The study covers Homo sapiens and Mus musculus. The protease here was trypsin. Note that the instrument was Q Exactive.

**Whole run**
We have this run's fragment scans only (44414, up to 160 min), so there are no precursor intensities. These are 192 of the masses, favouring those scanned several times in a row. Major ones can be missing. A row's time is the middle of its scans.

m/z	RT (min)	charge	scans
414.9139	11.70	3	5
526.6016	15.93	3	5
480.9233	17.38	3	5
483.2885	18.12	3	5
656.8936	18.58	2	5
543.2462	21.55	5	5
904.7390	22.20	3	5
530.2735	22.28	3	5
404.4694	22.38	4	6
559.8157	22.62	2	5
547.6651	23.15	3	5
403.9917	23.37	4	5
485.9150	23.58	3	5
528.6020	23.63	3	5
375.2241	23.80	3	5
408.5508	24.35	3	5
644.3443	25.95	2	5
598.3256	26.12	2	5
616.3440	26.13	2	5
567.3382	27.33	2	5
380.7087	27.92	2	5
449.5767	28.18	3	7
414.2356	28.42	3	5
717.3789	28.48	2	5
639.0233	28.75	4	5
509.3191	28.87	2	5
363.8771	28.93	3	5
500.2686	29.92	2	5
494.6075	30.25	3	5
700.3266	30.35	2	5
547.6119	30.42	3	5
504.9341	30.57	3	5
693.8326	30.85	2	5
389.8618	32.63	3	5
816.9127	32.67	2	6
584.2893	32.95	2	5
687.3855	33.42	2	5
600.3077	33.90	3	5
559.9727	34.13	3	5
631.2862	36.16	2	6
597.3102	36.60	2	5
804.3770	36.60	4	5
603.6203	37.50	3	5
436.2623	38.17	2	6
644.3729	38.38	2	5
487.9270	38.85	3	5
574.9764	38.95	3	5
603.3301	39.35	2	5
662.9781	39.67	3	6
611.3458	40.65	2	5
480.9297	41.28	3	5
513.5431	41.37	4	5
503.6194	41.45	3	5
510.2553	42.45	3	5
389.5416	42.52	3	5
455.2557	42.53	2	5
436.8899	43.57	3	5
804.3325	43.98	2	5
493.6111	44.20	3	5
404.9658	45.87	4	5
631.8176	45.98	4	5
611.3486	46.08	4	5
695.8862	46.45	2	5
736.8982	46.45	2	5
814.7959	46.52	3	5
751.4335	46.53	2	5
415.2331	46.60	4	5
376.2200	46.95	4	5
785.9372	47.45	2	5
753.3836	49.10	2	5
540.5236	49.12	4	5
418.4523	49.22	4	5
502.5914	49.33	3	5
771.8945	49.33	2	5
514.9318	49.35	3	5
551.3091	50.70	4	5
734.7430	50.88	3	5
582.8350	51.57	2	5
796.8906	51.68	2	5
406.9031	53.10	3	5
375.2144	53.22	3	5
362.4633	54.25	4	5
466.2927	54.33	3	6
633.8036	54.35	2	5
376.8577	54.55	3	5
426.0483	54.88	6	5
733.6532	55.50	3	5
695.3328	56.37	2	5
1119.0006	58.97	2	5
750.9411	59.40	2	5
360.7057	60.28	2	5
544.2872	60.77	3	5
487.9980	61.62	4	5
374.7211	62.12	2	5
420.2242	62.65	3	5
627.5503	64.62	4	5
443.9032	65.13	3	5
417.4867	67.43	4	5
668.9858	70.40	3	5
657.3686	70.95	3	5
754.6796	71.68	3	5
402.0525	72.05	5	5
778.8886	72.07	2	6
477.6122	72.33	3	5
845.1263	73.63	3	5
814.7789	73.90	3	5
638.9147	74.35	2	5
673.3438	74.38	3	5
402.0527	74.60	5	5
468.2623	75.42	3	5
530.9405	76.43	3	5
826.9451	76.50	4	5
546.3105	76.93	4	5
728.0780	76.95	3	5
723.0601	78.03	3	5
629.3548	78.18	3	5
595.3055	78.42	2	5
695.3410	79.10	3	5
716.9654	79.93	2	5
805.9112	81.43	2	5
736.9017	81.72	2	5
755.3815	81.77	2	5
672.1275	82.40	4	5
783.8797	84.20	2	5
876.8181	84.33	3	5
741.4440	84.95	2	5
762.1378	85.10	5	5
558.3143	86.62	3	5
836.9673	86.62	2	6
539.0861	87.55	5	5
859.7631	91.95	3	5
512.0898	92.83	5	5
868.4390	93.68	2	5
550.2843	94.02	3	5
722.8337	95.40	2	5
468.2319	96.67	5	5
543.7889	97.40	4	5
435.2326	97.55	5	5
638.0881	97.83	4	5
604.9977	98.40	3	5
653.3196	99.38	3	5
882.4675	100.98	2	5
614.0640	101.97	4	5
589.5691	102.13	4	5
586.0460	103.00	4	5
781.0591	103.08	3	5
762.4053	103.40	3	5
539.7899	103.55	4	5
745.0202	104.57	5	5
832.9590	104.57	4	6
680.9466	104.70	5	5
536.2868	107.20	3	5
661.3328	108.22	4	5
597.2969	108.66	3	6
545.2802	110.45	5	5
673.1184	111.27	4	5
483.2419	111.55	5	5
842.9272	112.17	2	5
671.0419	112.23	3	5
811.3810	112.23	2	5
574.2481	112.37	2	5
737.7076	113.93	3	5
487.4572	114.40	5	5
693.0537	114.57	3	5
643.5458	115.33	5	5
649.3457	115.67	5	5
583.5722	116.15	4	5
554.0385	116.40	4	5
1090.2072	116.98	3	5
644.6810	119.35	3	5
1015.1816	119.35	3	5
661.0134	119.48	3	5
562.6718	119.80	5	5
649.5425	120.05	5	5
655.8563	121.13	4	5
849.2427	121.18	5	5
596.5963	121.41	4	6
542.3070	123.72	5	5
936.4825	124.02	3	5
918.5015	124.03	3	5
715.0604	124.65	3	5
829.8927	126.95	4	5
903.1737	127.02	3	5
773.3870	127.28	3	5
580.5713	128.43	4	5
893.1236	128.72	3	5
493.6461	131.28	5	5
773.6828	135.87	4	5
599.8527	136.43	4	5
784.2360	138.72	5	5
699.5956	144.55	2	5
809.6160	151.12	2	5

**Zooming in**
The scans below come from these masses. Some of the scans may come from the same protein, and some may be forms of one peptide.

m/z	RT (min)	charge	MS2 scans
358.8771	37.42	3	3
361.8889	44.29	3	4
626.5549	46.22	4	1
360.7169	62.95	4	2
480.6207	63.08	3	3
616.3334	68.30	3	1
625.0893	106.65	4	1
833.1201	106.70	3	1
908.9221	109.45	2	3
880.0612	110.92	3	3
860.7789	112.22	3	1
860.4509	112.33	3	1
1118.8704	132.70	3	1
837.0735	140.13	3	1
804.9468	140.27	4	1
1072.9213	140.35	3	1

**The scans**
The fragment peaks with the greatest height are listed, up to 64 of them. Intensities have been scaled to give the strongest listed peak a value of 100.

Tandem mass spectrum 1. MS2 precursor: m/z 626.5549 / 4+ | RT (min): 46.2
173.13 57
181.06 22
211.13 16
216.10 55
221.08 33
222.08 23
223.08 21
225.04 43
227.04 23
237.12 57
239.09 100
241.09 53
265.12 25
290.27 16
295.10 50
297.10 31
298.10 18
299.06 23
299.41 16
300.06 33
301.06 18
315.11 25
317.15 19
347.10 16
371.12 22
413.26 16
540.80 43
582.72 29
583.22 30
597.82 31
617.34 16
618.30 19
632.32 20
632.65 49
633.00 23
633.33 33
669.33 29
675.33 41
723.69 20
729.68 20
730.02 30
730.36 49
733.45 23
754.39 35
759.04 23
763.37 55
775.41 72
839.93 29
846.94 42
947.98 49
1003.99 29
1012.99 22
Top hit: SQTYESDGKNQANPSRQPGSVPR
Probability: 0.90
Fragment assignments:
173.13 57 none
181.06 22 none
211.13 16 none
216.10 55 b2
221.08 33 none
222.08 23 none
223.08 21 none
225.04 43 none
227.04 23 none
237.12 57 none
239.09 100 none
241.09 53 none
265.12 25 none
290.27 16 none
295.10 50 none
297.10 31 none
298.10 18 none
299.06 23 none
299.41 16 none
300.06 33 none
301.06 18 none
315.11 25 none
317.15 19 b3
347.10 16 none
371.12 22 none
413.26 16 none
540.80 43 y10++
582.72 29 none
583.22 30 none
597.82 31 y11++
617.34 16 none
618.30 19 none
632.32 20 y18+++
632.65 49 none
633.00 23 none
633.33 33 y12++
669.33 29 none
675.33 41 y19+++
723.69 20 none
729.68 20 y20+++
730.02 30 none
730.36 49 none
733.45 23 none
754.39 35 y14++
759.04 23 none
763.37 55 y21+++
775.41 72 none
839.93 29 none
846.94 42 y16++
947.98 49 y18++
1003.99 29 y19-NH3++
1012.99 22 none

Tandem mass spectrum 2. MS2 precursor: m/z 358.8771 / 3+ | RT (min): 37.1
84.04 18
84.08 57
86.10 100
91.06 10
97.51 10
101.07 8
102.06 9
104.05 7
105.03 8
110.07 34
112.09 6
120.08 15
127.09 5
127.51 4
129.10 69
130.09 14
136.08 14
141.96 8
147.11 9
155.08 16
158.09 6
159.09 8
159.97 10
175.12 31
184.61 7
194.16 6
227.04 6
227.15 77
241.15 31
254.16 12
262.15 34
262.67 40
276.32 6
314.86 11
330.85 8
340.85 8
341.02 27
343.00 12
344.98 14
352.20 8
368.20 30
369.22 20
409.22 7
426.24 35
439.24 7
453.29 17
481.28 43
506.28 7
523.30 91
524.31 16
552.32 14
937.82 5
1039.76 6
Top hit: PRNLAPGPPR
Probability: 0.99
Fragment assignments:
84.04 18 none
84.08 57 none
86.10 100 L/I immonium
91.06 10 none
97.51 10 none
101.07 8 none
102.06 9 none
104.05 7 none
105.03 8 none
110.07 34 none
112.09 6 R-NH3 immonium
120.08 15 none
127.09 5 int. PG-CO
127.51 4 none
129.10 69 none
130.09 14 none
136.08 14 none
141.96 8 none
147.11 9 none
155.08 16 int. PG
158.09 6 y1-NH3
159.09 8 none
159.97 10 none
175.12 31 y1
184.61 7 b3++
194.16 6 none
227.04 6 none
227.15 77 none
241.15 31 b4++
254.16 12 b2
262.15 34 y5++
262.67 40 none
276.32 6 none
314.86 11 none
330.85 8 none
340.85 8 none
341.02 27 none
343.00 12 none
344.98 14 none
352.20 8 y3-NH3
368.20 30 b3
369.22 20 y3
409.22 7 y4-NH3
426.24 35 y4
439.24 7 none
453.29 17 a4
481.28 43 b4
506.28 7 y5-NH3
523.30 91 y5
524.31 16 none
552.32 14 b5
937.82 5 none
1039.76 6 none

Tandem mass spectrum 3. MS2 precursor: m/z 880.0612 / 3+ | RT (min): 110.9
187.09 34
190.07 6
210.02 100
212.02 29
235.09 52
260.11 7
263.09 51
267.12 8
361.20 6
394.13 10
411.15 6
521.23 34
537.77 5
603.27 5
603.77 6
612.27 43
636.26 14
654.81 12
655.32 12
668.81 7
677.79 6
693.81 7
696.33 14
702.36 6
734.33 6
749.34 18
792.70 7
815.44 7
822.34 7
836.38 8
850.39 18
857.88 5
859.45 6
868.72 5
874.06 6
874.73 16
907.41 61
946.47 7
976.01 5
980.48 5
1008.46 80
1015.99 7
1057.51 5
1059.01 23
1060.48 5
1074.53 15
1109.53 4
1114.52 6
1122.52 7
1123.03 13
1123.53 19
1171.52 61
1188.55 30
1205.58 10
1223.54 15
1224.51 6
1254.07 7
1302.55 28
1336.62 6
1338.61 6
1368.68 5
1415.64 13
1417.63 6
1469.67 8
Top hit: MMMQSGRKGTDIMYTGTLDC(cam)WR
Probability: 0.99
Fragment assignments:
187.09 34 none
190.07 6 none
210.02 100 none
212.02 29 none
235.09 52 a2
260.11 7 int. MQ
263.09 51 b2
267.12 8 none
361.20 6 y2
394.13 10 b3
411.15 6 none
521.23 34 y3
537.77 5 none
603.27 5 b11-H2O++
603.77 6 none
612.27 43 b11++
636.26 14 y4
654.81 12 none
655.32 12 none
668.81 7 b12++
677.79 6 none
693.81 7 none
696.33 14 none
702.36 6 none
734.33 6 b13++
749.34 18 y5
792.70 7 y20+++
815.44 7 none
822.34 7 b7
836.38 8 y21+++
850.39 18 y6
857.88 5 b15-NH3++
859.45 6 none
868.72 5 none
874.06 6 precursor-H2O+++
874.73 16 none
907.41 61 y7
946.47 7 none
976.01 5 none
980.48 5 none
1008.46 80 y8
1015.99 7 none
1057.51 5 none
1059.01 23 y18++
1060.48 5 none
1074.53 15 none
1109.53 4 none
1114.52 6 y19-NH3++
1122.52 7 none
1123.03 13 y19++
1123.53 19 y19++ isotope
1171.52 61 y9
1188.55 30 y20++
1205.58 10 none
1223.54 15 b11
1224.51 6 none
1254.07 7 y21++
1302.55 28 y10
1336.62 6 b12
1338.61 6 none
1368.68 5 none
1415.64 13 y11
1417.63 6 none
1469.67 8 none

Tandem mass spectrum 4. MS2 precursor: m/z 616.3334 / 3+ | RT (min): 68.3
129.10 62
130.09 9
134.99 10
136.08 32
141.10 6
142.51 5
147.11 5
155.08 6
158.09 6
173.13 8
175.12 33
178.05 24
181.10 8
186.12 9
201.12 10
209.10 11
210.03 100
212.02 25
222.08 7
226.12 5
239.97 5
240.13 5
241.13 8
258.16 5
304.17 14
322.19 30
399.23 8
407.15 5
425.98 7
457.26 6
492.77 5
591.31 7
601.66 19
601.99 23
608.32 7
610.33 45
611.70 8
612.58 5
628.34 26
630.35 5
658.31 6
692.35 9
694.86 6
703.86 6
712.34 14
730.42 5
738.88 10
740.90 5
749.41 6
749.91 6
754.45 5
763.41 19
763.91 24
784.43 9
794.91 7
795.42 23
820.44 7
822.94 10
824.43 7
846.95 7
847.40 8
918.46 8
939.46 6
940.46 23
Top hit: TRLAADVGKAGAEREFR
Probability: 0.99
Fragment assignments:
129.10 62 none
130.09 9 none
134.99 10 none
136.08 32 none
141.10 6 none
142.51 5 none
147.11 5 none
155.08 6 none
158.09 6 y1-NH3
173.13 8 none
175.12 33 y1
178.05 24 none
181.10 8 none
186.12 9 b3++
201.12 10 none
209.10 11 none
210.03 100 none
212.02 25 none
222.08 7 none
226.12 5 y3++
239.97 5 none
240.13 5 none
241.13 8 b2-NH3
258.16 5 b2
304.17 14 y4++
322.19 30 y2
399.23 8 none
407.15 5 none
425.98 7 none
457.26 6 none
492.77 5 none
591.31 7 none
601.66 19 none
601.99 23 none
608.32 7 none
610.33 45 y11++
611.70 8 none
612.58 5 none
628.34 26 b6
630.35 5 none
658.31 6 none
692.35 9 none
694.86 6 none
703.86 6 none
712.34 14 none
730.42 5 none
738.88 10 y14++
740.90 5 none
749.41 6 none
749.91 6 none
754.45 5 none
763.41 19 b15++
763.91 24 b15++ isotope
784.43 9 b8
794.91 7 none
795.42 23 y15++
820.44 7 none
822.94 10 none
824.43 7 none
846.95 7 none
847.40 8 y7-NH3
918.46 8 none
939.46 6 none
940.46 23 none

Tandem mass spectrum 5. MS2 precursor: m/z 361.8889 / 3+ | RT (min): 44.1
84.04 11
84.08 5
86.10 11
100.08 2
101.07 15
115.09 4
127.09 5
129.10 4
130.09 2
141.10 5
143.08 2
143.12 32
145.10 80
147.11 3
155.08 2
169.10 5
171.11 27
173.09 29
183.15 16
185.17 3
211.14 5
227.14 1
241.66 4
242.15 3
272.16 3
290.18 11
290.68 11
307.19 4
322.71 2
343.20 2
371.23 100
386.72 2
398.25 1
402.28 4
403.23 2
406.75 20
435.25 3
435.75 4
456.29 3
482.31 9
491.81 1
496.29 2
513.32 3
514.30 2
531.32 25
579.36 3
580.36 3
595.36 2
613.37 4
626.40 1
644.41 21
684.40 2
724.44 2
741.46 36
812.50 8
Top hit: TAVAPIERVK
Probability: 0.99
Fragment assignments:
84.04 11 E-H2O immonium
84.08 5 K-NH3 immonium
86.10 11 L/I immonium
100.08 2 none
101.07 15 none
115.09 4 none
127.09 5 none
129.10 4 y1-H2O
130.09 2 y1-NH3
141.10 5 int. AP-CO
143.08 2 none
143.12 32 int. AV-CO
145.10 80 a2
147.11 3 y1
155.08 2 b2-H2O
169.10 5 int. AP
171.11 27 int. AV
173.09 29 b2
183.15 16 int. PI-CO
185.17 3 none
211.14 5 int. PI
227.14 1 none
241.66 4 none
242.15 3 int. AVA
272.16 3 b3
290.18 11 none
290.68 11 none
307.19 4 none
322.71 2 y5++
343.20 2 b4
371.23 100 y6++
386.72 2 none
398.25 1 none
402.28 4 y3
403.23 2 none
406.75 20 y7++
435.25 3 none
435.75 4 none
456.29 3 y8++
482.31 9 none
491.81 1 y9++
496.29 2 int. PIER
513.32 3 y4-H2O
514.30 2 y4-NH3
531.32 25 y4
579.36 3 none
580.36 3 none
595.36 2 int. PIERV
613.37 4 none
626.40 1 y5-H2O
644.41 21 y5
684.40 2 none
724.44 2 y6-NH3
741.46 36 y6
812.50 8 y7

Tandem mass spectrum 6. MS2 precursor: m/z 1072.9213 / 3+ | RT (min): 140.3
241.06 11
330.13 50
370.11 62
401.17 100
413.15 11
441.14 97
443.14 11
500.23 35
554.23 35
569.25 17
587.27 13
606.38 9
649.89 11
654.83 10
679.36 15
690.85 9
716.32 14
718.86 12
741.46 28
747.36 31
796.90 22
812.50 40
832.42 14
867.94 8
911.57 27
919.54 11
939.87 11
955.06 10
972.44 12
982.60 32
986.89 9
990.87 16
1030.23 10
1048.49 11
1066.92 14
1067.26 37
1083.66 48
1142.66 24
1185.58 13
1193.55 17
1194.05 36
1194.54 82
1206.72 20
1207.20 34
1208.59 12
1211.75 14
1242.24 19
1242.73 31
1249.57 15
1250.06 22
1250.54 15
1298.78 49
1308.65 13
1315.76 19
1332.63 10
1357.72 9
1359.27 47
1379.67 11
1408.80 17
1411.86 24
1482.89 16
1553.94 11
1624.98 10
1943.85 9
Top hit: (ac)-TDAAVSFAKDFLAGGVAAAISKTAVAPIERVK
Probability: 0.99
Fragment assignments:
241.06 11 none
330.13 50 b3
370.11 62 none
401.17 100 b4
413.15 11 none
441.14 97 none
443.14 11 none
500.23 35 b5
554.23 35 none
569.25 17 b6-H2O
587.27 13 b6
606.38 9 y11++
649.89 11 y12++
654.83 10 b12++
679.36 15 none
690.85 9 none
716.32 14 b7-H2O
718.86 12 b14++
741.46 28 y6
747.36 31 b15++
796.90 22 b16++
812.50 40 y7
832.42 14 b17++
867.94 8 b18++
911.57 27 y8
919.54 11 y19++
939.87 11 none
955.06 10 y20++
972.44 12 none
982.60 32 y9
986.89 9 y30+++
990.87 16 none
1030.23 10 none
1048.49 11 b10
1066.92 14 precursor-H2O+++
1067.26 37 precursor-NH3+++
1083.66 48 y10
1142.66 24 y23++
1185.58 13 none
1193.55 17 none
1194.05 36 none
1194.54 82 none
1206.72 20 y24++
1207.20 34 none
1208.59 12 none
1211.75 14 y11
1242.24 19 none
1242.73 31 none
1249.57 15 none
1250.06 22 none
1250.54 15 none
1298.78 49 y12
1308.65 13 b12
1315.76 19 y26++
1332.63 10 none
1357.72 9 none
1359.27 47 y27++
1379.67 11 b13
1408.80 17 y28++
1411.86 24 y13
1482.89 16 y14
1553.94 11 y15
1624.98 10 y16
1943.85 9 none

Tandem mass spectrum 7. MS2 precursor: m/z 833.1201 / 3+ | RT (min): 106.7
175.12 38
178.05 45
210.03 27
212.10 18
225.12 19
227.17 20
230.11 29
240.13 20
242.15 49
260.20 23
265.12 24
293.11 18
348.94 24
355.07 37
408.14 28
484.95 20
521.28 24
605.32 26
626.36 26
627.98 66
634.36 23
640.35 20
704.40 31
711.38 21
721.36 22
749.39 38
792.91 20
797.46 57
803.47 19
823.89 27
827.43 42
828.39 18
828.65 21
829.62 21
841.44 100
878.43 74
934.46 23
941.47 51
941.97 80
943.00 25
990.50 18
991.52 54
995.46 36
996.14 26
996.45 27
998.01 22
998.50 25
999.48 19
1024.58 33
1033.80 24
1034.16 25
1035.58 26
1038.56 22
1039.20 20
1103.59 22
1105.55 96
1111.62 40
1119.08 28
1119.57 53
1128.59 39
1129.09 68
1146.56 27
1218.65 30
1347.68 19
Top hit: IQKENPKVVNEINIEDLC(cam)LTK
Probability: 0.98
Fragment assignments:
175.12 38 none
178.05 45 none
210.03 27 none
212.10 18 none
225.12 19 b2-NH3
227.17 20 none
230.11 29 none
240.13 20 none
242.15 49 b2
260.20 23 none
265.12 24 none
293.11 18 none
348.94 24 none
355.07 37 none
408.14 28 none
484.95 20 none
521.28 24 y4
605.32 26 none
626.36 26 none
627.98 66 none
634.36 23 y5
640.35 20 b11++
704.40 31 none
711.38 21 none
721.36 22 none
749.39 38 y6
792.91 20 none
797.46 57 none
803.47 19 none
823.89 27 none
827.43 42 precursor-NH3+++
828.39 18 none
828.65 21 none
829.62 21 none
841.44 100 none
878.43 74 y7
934.46 23 none
941.47 51 none
941.97 80 none
943.00 25 y16++
990.50 18 none
991.52 54 y8
995.46 36 none
996.14 26 none
996.45 27 none
998.01 22 none
998.50 25 none
999.48 19 none
1024.58 33 none
1033.80 24 none
1034.16 25 none
1035.58 26 none
1038.56 22 none
1039.20 20 none
1103.59 22 none
1105.55 96 y9
1111.62 40 none
1119.08 28 none
1119.57 53 none
1128.59 39 y19++
1129.09 68 y19++ isotope
1146.56 27 none
1218.65 30 y10
1347.68 19 y11

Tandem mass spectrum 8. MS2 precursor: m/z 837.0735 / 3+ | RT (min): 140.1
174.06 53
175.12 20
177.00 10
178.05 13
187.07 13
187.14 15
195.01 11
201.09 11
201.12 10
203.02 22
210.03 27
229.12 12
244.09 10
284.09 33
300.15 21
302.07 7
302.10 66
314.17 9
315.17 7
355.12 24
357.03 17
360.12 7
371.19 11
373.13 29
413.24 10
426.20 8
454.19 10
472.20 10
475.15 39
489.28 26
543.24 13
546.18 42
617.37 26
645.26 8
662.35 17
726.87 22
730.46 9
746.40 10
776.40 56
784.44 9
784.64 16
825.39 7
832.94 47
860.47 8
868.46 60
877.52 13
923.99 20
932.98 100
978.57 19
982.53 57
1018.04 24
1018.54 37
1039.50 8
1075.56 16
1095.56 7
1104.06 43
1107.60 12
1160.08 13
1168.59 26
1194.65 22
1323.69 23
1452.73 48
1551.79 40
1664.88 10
Top hit: (ac)-MEGDAVEAIVEESETFIKGKER
Probability: 0.99
Fragment assignments:
174.06 53 b1
175.12 20 y1
177.00 10 none
178.05 13 none
187.07 13 int. EG
187.14 15 none
195.01 11 none
201.09 11 int. EA
201.12 10 int. VE-CO
203.02 22 none
210.03 27 none
229.12 12 int. VE
244.09 10 int. GDA
284.09 33 int. EGD-H2O
300.15 21 int. AVE
302.07 7 none
302.10 66 int. EGD
314.17 9 int. EAI
315.17 7 int. GKE
355.12 24 none
357.03 17 none
360.12 7 b3
371.19 11 int. AVEA
373.13 29 int. EGDA
413.24 10 int. VEAI
426.20 8 none
454.19 10 none
472.20 10 none
475.15 39 b4
489.28 26 y4
543.24 13 none
546.18 42 b5
617.37 26 y5
645.26 8 b6
662.35 17 y11++
726.87 22 y12++
730.46 9 y6
746.40 10 none
776.40 56 y13++
784.44 9 none
784.64 16 none
825.39 7 none
832.94 47 y14++
860.47 8 none
868.46 60 y15++
877.52 13 y7
923.99 20 y16-H2O++
932.98 100 y16++
978.57 19 y8
982.53 57 y17++
1018.04 24 y18++
1018.54 37 y18++ isotope
1039.50 8 b19++
1075.56 16 y19++
1095.56 7 y20-NH3++
1104.06 43 y20++
1107.60 12 y9
1160.08 13 y21-NH3++
1168.59 26 y21++
1194.65 22 y10
1323.69 23 y11
1452.73 48 y12
1551.79 40 y13
1664.88 10 y14

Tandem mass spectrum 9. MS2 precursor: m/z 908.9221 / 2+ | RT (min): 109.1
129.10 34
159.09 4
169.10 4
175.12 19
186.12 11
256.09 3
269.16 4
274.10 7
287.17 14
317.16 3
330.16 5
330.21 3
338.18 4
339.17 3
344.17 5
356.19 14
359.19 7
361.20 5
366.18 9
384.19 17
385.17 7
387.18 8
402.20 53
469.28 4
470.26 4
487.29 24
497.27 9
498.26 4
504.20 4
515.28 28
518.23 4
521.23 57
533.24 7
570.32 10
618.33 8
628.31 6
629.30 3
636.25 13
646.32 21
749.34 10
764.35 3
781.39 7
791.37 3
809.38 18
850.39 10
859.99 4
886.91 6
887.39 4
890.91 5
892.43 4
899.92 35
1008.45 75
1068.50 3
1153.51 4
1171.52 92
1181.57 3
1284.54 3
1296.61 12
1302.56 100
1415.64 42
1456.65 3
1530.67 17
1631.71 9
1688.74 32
Against scan 3, the neutral mass is about 821.33 Da lighter. Shared peaks include scan 3's y3, y4, y5, y6, y8, y9, y10 and y11. Moved by the same mass: that scan's b11 to 402.20 (b4 here), b12 to 515.28 (b5 here).
Top hit: KGTDIMYTGTLDC(cam)WR
Probability: 0.99
Fragment assignments:
129.10 34 none
159.09 4 W immonium
169.10 4 b2-NH3
175.12 19 y1
186.12 11 b2
256.09 3 int. GTD-H2O
269.16 4 b3-H2O
274.10 7 int. GTD
287.17 14 b3
317.16 3 none
330.16 5 int. TDI
330.21 3 none
338.18 4 none
339.17 3 none
344.17 5 y2-NH3
356.19 14 none
359.19 7 none
361.20 5 y2
366.18 9 none
384.19 17 b4-H2O
385.17 7 b4-NH3
387.18 8 int. GTDI
402.20 53 b4
469.28 4 none
470.26 4 none
487.29 24 a5
497.27 9 b5-H2O
498.26 4 none
504.20 4 y3-NH3
515.28 28 b5
518.23 4 none
521.23 57 y3
533.24 7 none
570.32 10 none
618.33 8 a6
628.31 6 b6-H2O
629.30 3 none
636.25 13 y4
646.32 21 b6
749.34 10 y5
764.35 3 none
781.39 7 a7
791.37 3 b7-H2O
809.38 18 b7
850.39 10 y6
859.99 4 none
886.91 6 none
887.39 4 none
890.91 5 none
892.43 4 b8-H2O
899.92 35 precursor-H2O++
1008.45 75 y8
1068.50 3 b10
1153.51 4 y9-H2O
1171.52 92 y9
1181.57 3 b11
1284.54 3 y10-H2O
1296.61 12 b12
1302.56 100 y10
1415.64 42 y11
1456.65 3 b13
1530.67 17 y12
1631.71 9 y13
1688.74 32 y14

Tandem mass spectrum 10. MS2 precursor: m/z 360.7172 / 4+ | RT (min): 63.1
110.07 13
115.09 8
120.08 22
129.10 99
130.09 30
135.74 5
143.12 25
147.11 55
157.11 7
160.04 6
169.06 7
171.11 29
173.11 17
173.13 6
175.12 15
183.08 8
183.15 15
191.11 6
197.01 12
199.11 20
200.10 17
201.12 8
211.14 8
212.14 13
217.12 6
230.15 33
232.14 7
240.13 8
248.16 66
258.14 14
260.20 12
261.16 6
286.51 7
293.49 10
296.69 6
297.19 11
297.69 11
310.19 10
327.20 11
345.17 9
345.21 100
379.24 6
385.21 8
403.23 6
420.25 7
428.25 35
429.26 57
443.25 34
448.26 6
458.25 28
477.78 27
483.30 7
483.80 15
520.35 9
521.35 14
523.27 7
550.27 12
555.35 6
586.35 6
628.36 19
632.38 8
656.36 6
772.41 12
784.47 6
Top hit: TKDIKEGIPLPTK
Probability: 0.99
Fragment assignments:
110.07 13 none
115.09 8 none
120.08 22 none
129.10 99 y1-H2O
130.09 30 y1-NH3
135.74 5 none
143.12 25 none
147.11 55 y1
157.11 7 none
160.04 6 none
169.06 7 none
171.11 29 none
173.11 17 y3++
173.13 6 none
175.12 15 none
183.08 8 none
183.15 15 none
191.11 6 none
197.01 12 none
199.11 20 none
200.10 17 none
201.12 8 none
211.14 8 none
212.14 13 b2-H2O
217.12 6 none
230.15 33 b2
232.14 7 none
240.13 8 none
248.16 66 y2
258.14 14 b7+++
260.20 12 none
261.16 6 none
286.51 7 none
293.49 10 none
296.69 6 none
297.19 11 none
297.69 11 none
310.19 10 none
327.20 11 y3-H2O
345.17 9 b3
345.21 100 y3
379.24 6 none
385.21 8 none
403.23 6 none
420.25 7 none
428.25 35 int. IKEG
429.26 57 none
443.25 34 b8++
448.26 6 none
458.25 28 b4
477.78 27 none
483.30 7 none
483.80 15 none
520.35 9 none
521.35 14 none
523.27 7 none
550.27 12 none
555.35 6 y5
586.35 6 b5
628.36 19 none
632.38 8 none
656.36 6 none
772.41 12 b7
784.47 6 none

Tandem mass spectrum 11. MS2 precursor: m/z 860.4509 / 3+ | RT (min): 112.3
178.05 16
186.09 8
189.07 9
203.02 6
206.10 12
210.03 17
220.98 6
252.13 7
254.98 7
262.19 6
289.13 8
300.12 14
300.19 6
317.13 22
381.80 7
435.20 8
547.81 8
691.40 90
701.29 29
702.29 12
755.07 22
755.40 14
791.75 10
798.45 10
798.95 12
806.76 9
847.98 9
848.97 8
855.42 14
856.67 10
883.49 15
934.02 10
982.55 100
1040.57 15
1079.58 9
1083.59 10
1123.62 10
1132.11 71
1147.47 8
Top hit: MGQPSDPTAVVDPQTRVLGVENLR
Probability: 0.90
Fragment assignments:
178.05 16 none
186.09 8 int. GQ
189.07 9 b2
203.02 6 none
206.10 12 none
210.03 17 none
220.98 6 none
252.13 7 none
254.98 7 none
262.19 6 none
289.13 8 a3
300.12 14 int. PSD
300.19 6 none
317.13 22 b3
381.80 7 none
435.20 8 none
547.81 8 none
691.40 90 y12++
701.29 29 none
702.29 12 none
755.07 22 y21+++
755.40 14 none
791.75 10 none
798.45 10 y14++
798.95 12 y14++ isotope
806.76 9 none
847.98 9 y15++
848.97 8 none
855.42 14 none
856.67 10 none
883.49 15 y16++
934.02 10 y17++
982.55 100 y18++
1040.57 15 none
1079.58 9 none
1083.59 10 y20++
1123.62 10 none
1132.11 71 y21++
1147.47 8 none

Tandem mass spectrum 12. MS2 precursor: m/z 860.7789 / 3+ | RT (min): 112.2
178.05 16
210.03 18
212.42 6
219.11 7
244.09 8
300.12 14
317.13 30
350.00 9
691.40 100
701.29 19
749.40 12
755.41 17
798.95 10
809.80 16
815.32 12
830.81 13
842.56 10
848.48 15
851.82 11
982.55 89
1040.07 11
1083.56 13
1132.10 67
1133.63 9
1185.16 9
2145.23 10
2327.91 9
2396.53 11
Top hit: MGQPSDPTAVVDPQTRVLGVENLR picked at isotope +1
Probability: 0.60
Fragment assignments:
178.05 16 none
210.03 18 none
212.42 6 none
219.11 7 none
244.09 8 int. EN
300.12 14 int. PSD
317.13 30 b3
350.00 9 none
691.40 100 y12++
701.29 19 none
749.40 12 none
755.41 17 none
798.95 10 none
809.80 16 none
815.32 12 none
830.81 13 none
842.56 10 none
848.48 15 none
851.82 11 none
982.55 89 y18++
1040.07 11 y19++
1083.56 13 none
1132.10 67 y21++
1133.63 9 none
1185.16 9 none
2145.23 10 none
2327.91 9 none
2396.53 11 none

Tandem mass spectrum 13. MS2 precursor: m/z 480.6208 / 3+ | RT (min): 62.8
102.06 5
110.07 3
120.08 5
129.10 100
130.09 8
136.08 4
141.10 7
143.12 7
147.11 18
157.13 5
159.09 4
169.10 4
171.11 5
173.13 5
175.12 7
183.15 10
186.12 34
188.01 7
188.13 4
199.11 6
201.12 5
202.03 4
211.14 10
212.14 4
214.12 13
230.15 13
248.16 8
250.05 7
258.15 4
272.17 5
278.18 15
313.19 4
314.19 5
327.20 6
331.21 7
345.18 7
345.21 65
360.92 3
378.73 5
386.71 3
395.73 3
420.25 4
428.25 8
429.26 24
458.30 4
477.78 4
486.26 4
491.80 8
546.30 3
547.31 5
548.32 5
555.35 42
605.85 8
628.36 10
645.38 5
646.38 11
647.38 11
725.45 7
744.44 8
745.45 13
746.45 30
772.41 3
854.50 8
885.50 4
The same neutral mass as scan 10, at another charge and at about the same time. The peaks in common include that scan's b2, b3, b7, y1, y2, y3 and y5.
Top hit: TKDIKEGIPLPTK
Probability: 0.99
Fragment assignments:
102.06 5 E immonium
110.07 3 none
120.08 5 none
129.10 100 y1-H2O
130.09 8 y1-NH3
136.08 4 none
141.10 7 none
143.12 7 none
147.11 18 y1
157.13 5 none
159.09 4 none
169.10 4 none
171.11 5 none
173.13 5 none
175.12 7 none
183.15 10 none
186.12 34 none
188.01 7 none
188.13 4 none
199.11 6 none
201.12 5 none
202.03 4 none
211.14 10 none
212.14 4 b2-H2O
214.12 13 none
230.15 13 b2
248.16 8 y2
250.05 7 none
258.15 4 none
272.17 5 none
278.18 15 y5++
313.19 4 none
314.19 5 none
327.20 6 y3-H2O
331.21 7 none
345.18 7 b3
345.21 65 y3
360.92 3 none
378.73 5 none
386.71 3 b7++
395.73 3 none
420.25 4 none
428.25 8 int. IKEG
429.26 24 none
458.30 4 y4
477.78 4 none
486.26 4 int. DIKE
491.80 8 y9++
546.30 3 none
547.31 5 none
548.32 5 b10++
555.35 42 y5
605.85 8 y11++
628.36 10 none
645.38 5 none
646.38 11 none
647.38 11 none
725.45 7 y7
744.44 8 none
745.45 13 none
746.45 30 none
772.41 3 b7
854.50 8 y8
885.50 4 b8

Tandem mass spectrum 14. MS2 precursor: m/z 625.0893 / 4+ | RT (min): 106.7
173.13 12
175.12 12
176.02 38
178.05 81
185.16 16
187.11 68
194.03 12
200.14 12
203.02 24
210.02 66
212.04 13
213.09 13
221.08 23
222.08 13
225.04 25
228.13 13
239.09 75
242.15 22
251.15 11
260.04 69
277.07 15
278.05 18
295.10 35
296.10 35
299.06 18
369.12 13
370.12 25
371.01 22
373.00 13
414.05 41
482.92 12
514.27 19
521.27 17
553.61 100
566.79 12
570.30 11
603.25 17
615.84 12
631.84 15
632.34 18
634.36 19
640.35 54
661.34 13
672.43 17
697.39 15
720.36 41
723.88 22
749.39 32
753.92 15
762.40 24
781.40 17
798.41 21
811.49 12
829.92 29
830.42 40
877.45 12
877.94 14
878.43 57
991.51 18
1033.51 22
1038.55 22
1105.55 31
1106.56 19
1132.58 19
Same neutral mass as scan 7, at another charge and at about the same time. Shared peaks include scan 7's b2, b11++, y4, y5, y6, y7, y8 and y9.
Top hit: IQKENPKVVNEINIEDLC(cam)LTK
Probability: 0.90
Fragment assignments:
173.13 12 none
175.12 12 none
176.02 38 none
178.05 81 none
185.16 16 none
187.11 68 none
194.03 12 none
200.14 12 none
203.02 24 none
210.02 66 none
212.04 13 none
213.09 13 none
221.08 23 none
222.08 13 none
225.04 25 none
228.13 13 none
239.09 75 none
242.15 22 b2
251.15 11 none
260.04 69 none
277.07 15 none
278.05 18 none
295.10 35 none
296.10 35 none
299.06 18 none
369.12 13 none
370.12 25 none
371.01 22 none
373.00 13 none
414.05 41 none
482.92 12 none
514.27 19 none
521.27 17 y4
553.61 100 none
566.79 12 none
570.30 11 none
603.25 17 none
615.84 12 none
631.84 15 b11-NH3++
632.34 18 b11-NH3++ isotope
634.36 19 y5
640.35 54 b11++
661.34 13 none
672.43 17 none
697.39 15 none
720.36 41 none
723.88 22 none
749.39 32 y6
753.92 15 b13++
762.40 24 none
781.40 17 none
798.41 21 none
811.49 12 none
829.92 29 none
830.42 40 none
877.45 12 none
877.94 14 none
878.43 57 y7
991.51 18 y8
1033.51 22 none
1038.55 22 none
1105.55 31 y9
1106.56 19 none
1132.58 19 none

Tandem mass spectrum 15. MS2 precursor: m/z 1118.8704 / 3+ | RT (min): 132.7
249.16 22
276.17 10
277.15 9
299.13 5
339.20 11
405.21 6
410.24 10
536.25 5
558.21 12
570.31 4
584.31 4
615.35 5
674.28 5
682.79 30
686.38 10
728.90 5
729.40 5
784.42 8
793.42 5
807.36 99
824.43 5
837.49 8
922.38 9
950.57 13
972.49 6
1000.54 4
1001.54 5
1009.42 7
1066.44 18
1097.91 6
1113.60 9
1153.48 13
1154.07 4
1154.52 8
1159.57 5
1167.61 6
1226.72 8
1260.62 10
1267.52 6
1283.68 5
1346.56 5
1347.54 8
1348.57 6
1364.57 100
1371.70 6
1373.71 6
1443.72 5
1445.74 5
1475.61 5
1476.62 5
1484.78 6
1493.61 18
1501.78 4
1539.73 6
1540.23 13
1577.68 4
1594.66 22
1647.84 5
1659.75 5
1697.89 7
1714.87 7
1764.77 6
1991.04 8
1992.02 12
Top hit: YLPQLAKGELLGC(cam)FGLTEPNSGSDPSSMETR
Probability: 0.99
Fragment assignments:
249.16 22 a2
276.17 10 y2
277.15 9 b2
299.13 5 int. PNS
339.20 11 int. LPQ
405.21 6 y3
410.24 10 int. PQLA
536.25 5 y4
558.21 12 int. PNSGSD
570.31 4 none
584.31 4 none
615.35 5 b5
674.28 5 y13-NH3++
682.79 30 y13++
686.38 10 b6
728.90 5 none
729.40 5 none
784.42 8 none
793.42 5 none
807.36 99 y7
824.43 5 b15++
837.49 8 none
922.38 9 y8
950.57 13 none
972.49 6 none
1000.54 4 b9
1001.54 5 b9 isotope
1009.42 7 y9
1066.44 18 y10
1097.91 6 none
1113.60 9 none
1153.48 13 y11
1154.07 4 none
1154.52 8 none
1159.57 5 none
1167.61 6 none
1226.72 8 b11
1260.62 10 none
1267.52 6 y12
1283.68 5 none
1346.56 5 y13-H2O
1347.54 8 y13-NH3
1348.57 6 none
1364.57 100 y13
1371.70 6 none
1373.71 6 none
1443.72 5 none
1445.74 5 none
1475.61 5 y14-H2O
1476.62 5 y14-NH3
1484.78 6 none
1493.61 18 y14
1501.78 4 none
1539.73 6 y29++
1540.23 13 b29++
1577.68 4 none
1594.66 22 y15
1647.84 5 b15
1659.75 5 none
1697.89 7 none
1714.87 7 none
1764.77 6 y17
1991.04 8 b18
1992.02 12 none

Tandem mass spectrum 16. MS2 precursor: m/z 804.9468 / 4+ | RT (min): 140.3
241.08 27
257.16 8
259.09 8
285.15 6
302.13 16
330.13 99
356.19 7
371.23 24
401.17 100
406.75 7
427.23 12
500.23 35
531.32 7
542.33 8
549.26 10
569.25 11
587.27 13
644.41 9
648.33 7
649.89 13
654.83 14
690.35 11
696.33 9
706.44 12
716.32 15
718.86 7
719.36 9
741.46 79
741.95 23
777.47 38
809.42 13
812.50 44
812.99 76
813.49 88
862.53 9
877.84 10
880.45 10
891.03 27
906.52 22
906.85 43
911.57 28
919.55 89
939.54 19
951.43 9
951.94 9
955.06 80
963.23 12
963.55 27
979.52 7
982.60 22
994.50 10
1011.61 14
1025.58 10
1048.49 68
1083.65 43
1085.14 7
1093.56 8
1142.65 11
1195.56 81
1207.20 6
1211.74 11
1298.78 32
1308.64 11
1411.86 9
The same neutral mass as scan 6, in a different charge state and at about the same time. Shared peaks include that scan's y10, y11, y12, y12++, y13, y19++, y20++ and y23++.
Top hit: (ac)-TDAAVSFAKDFLAGGVAAAISKTAVAPIERVK
Probability: 0.99
Fragment assignments:
241.08 27 b2-H2O
257.16 8 y4-H2O++
259.09 8 b2
285.15 6 int. AGGV
302.13 16 a3
330.13 99 b3
356.19 7 none
371.23 24 y6++
401.17 100 b4
406.75 7 y7++
427.23 12 none
500.23 35 b5
531.32 7 y4
542.33 8 y10++
549.26 10 none
569.25 11 b6-H2O
587.27 13 b6
644.41 9 y5
648.33 7 none
649.89 13 y12++
654.83 14 b12++
690.35 11 b13++
696.33 9 none
706.44 12 y13++
716.32 15 b7-H2O
718.86 7 b14++
719.36 9 b14++ isotope
741.46 79 y6
741.95 23 y14++
777.47 38 y15++
809.42 13 none
812.50 44 y7
812.99 76 y16++
813.49 88 y16++ isotope
862.53 9 y17++
877.84 10 none
880.45 10 none
891.03 27 y18++
906.52 22 y27+++
906.85 43 y27+++ isotope
911.57 28 y8
919.55 89 y19++
939.54 19 y28+++
951.43 9 none
951.94 9 none
955.06 80 y20++
963.23 12 none
963.55 27 none
979.52 7 none
982.60 22 y9
994.50 10 b21-H2O++
1011.61 14 y21++
1025.58 10 none
1048.49 68 b10
1083.65 43 y10
1085.14 7 y22++
1093.56 8 none
1142.65 11 y23++
1195.56 81 b11
1207.20 6 none
1211.74 11 y11
1298.78 32 y12
1308.64 11 b12
1411.86 9 y13

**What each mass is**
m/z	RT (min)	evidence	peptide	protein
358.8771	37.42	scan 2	PRNLAPGPPR	TWNK
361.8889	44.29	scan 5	TAVAPIERVK	SLC25A5 (or a close relative)
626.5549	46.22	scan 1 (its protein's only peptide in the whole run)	SQTYESDGKNQANPSRQPGSVPR	ADAM9 (rests on one peptide)
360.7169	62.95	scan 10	TKDIKEGIPLPTK	MRPL11
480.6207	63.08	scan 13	TKDIKEGIPLPTK	MRPL11
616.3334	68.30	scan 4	TRLAADVGKAGAEREFR	SLC25A5
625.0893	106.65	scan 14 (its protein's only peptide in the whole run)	IQKENPKVVNEINIEDLC(cam)LTK	CISD2 (rests on one peptide)
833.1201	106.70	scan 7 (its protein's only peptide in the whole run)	IQKENPKVVNEINIEDLC(cam)LTK	CISD2 (rests on one peptide)
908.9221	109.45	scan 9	KGTDIMYTGTLDC(cam)WR	SLC25A5
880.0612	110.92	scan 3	MMMQSGRKGTDIMYTGTLDC(cam)WR	SLC25A5
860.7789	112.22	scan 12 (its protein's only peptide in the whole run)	MGQPSDPTAVVDPQTRVLGVENLR picked at isotope +1 (uncertain)	CHDH, if the peptide is right (rests on one peptide)
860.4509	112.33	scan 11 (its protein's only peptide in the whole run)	MGQPSDPTAVVDPQTRVLGVENLR	CHDH (rests on one peptide)
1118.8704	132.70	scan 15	YLPQLAKGELLGC(cam)FGLTEPNSGSDPSSMETR	GCDH
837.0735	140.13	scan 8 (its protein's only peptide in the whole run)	(ac)-MEGDAVEAIVEESETFIKGKER	CTCF (rests on one peptide)
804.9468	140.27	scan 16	(ac)-TDAAVSFAKDFLAGGVAAAISKTAVAPIERVK	SLC25A5
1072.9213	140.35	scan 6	(ac)-TDAAVSFAKDFLAGGVAAAISKTAVAPIERVK	SLC25A5

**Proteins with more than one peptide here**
- Scans 3, 4, 5, 6, 9 and 16: 5 peptides of ADP/ATP translocase 2 (SLC25A5, P05141). These scans cover residues 2-33, 139-155 and 238-259 of its 298 residues. 1 of the peptides could also come from a close relative.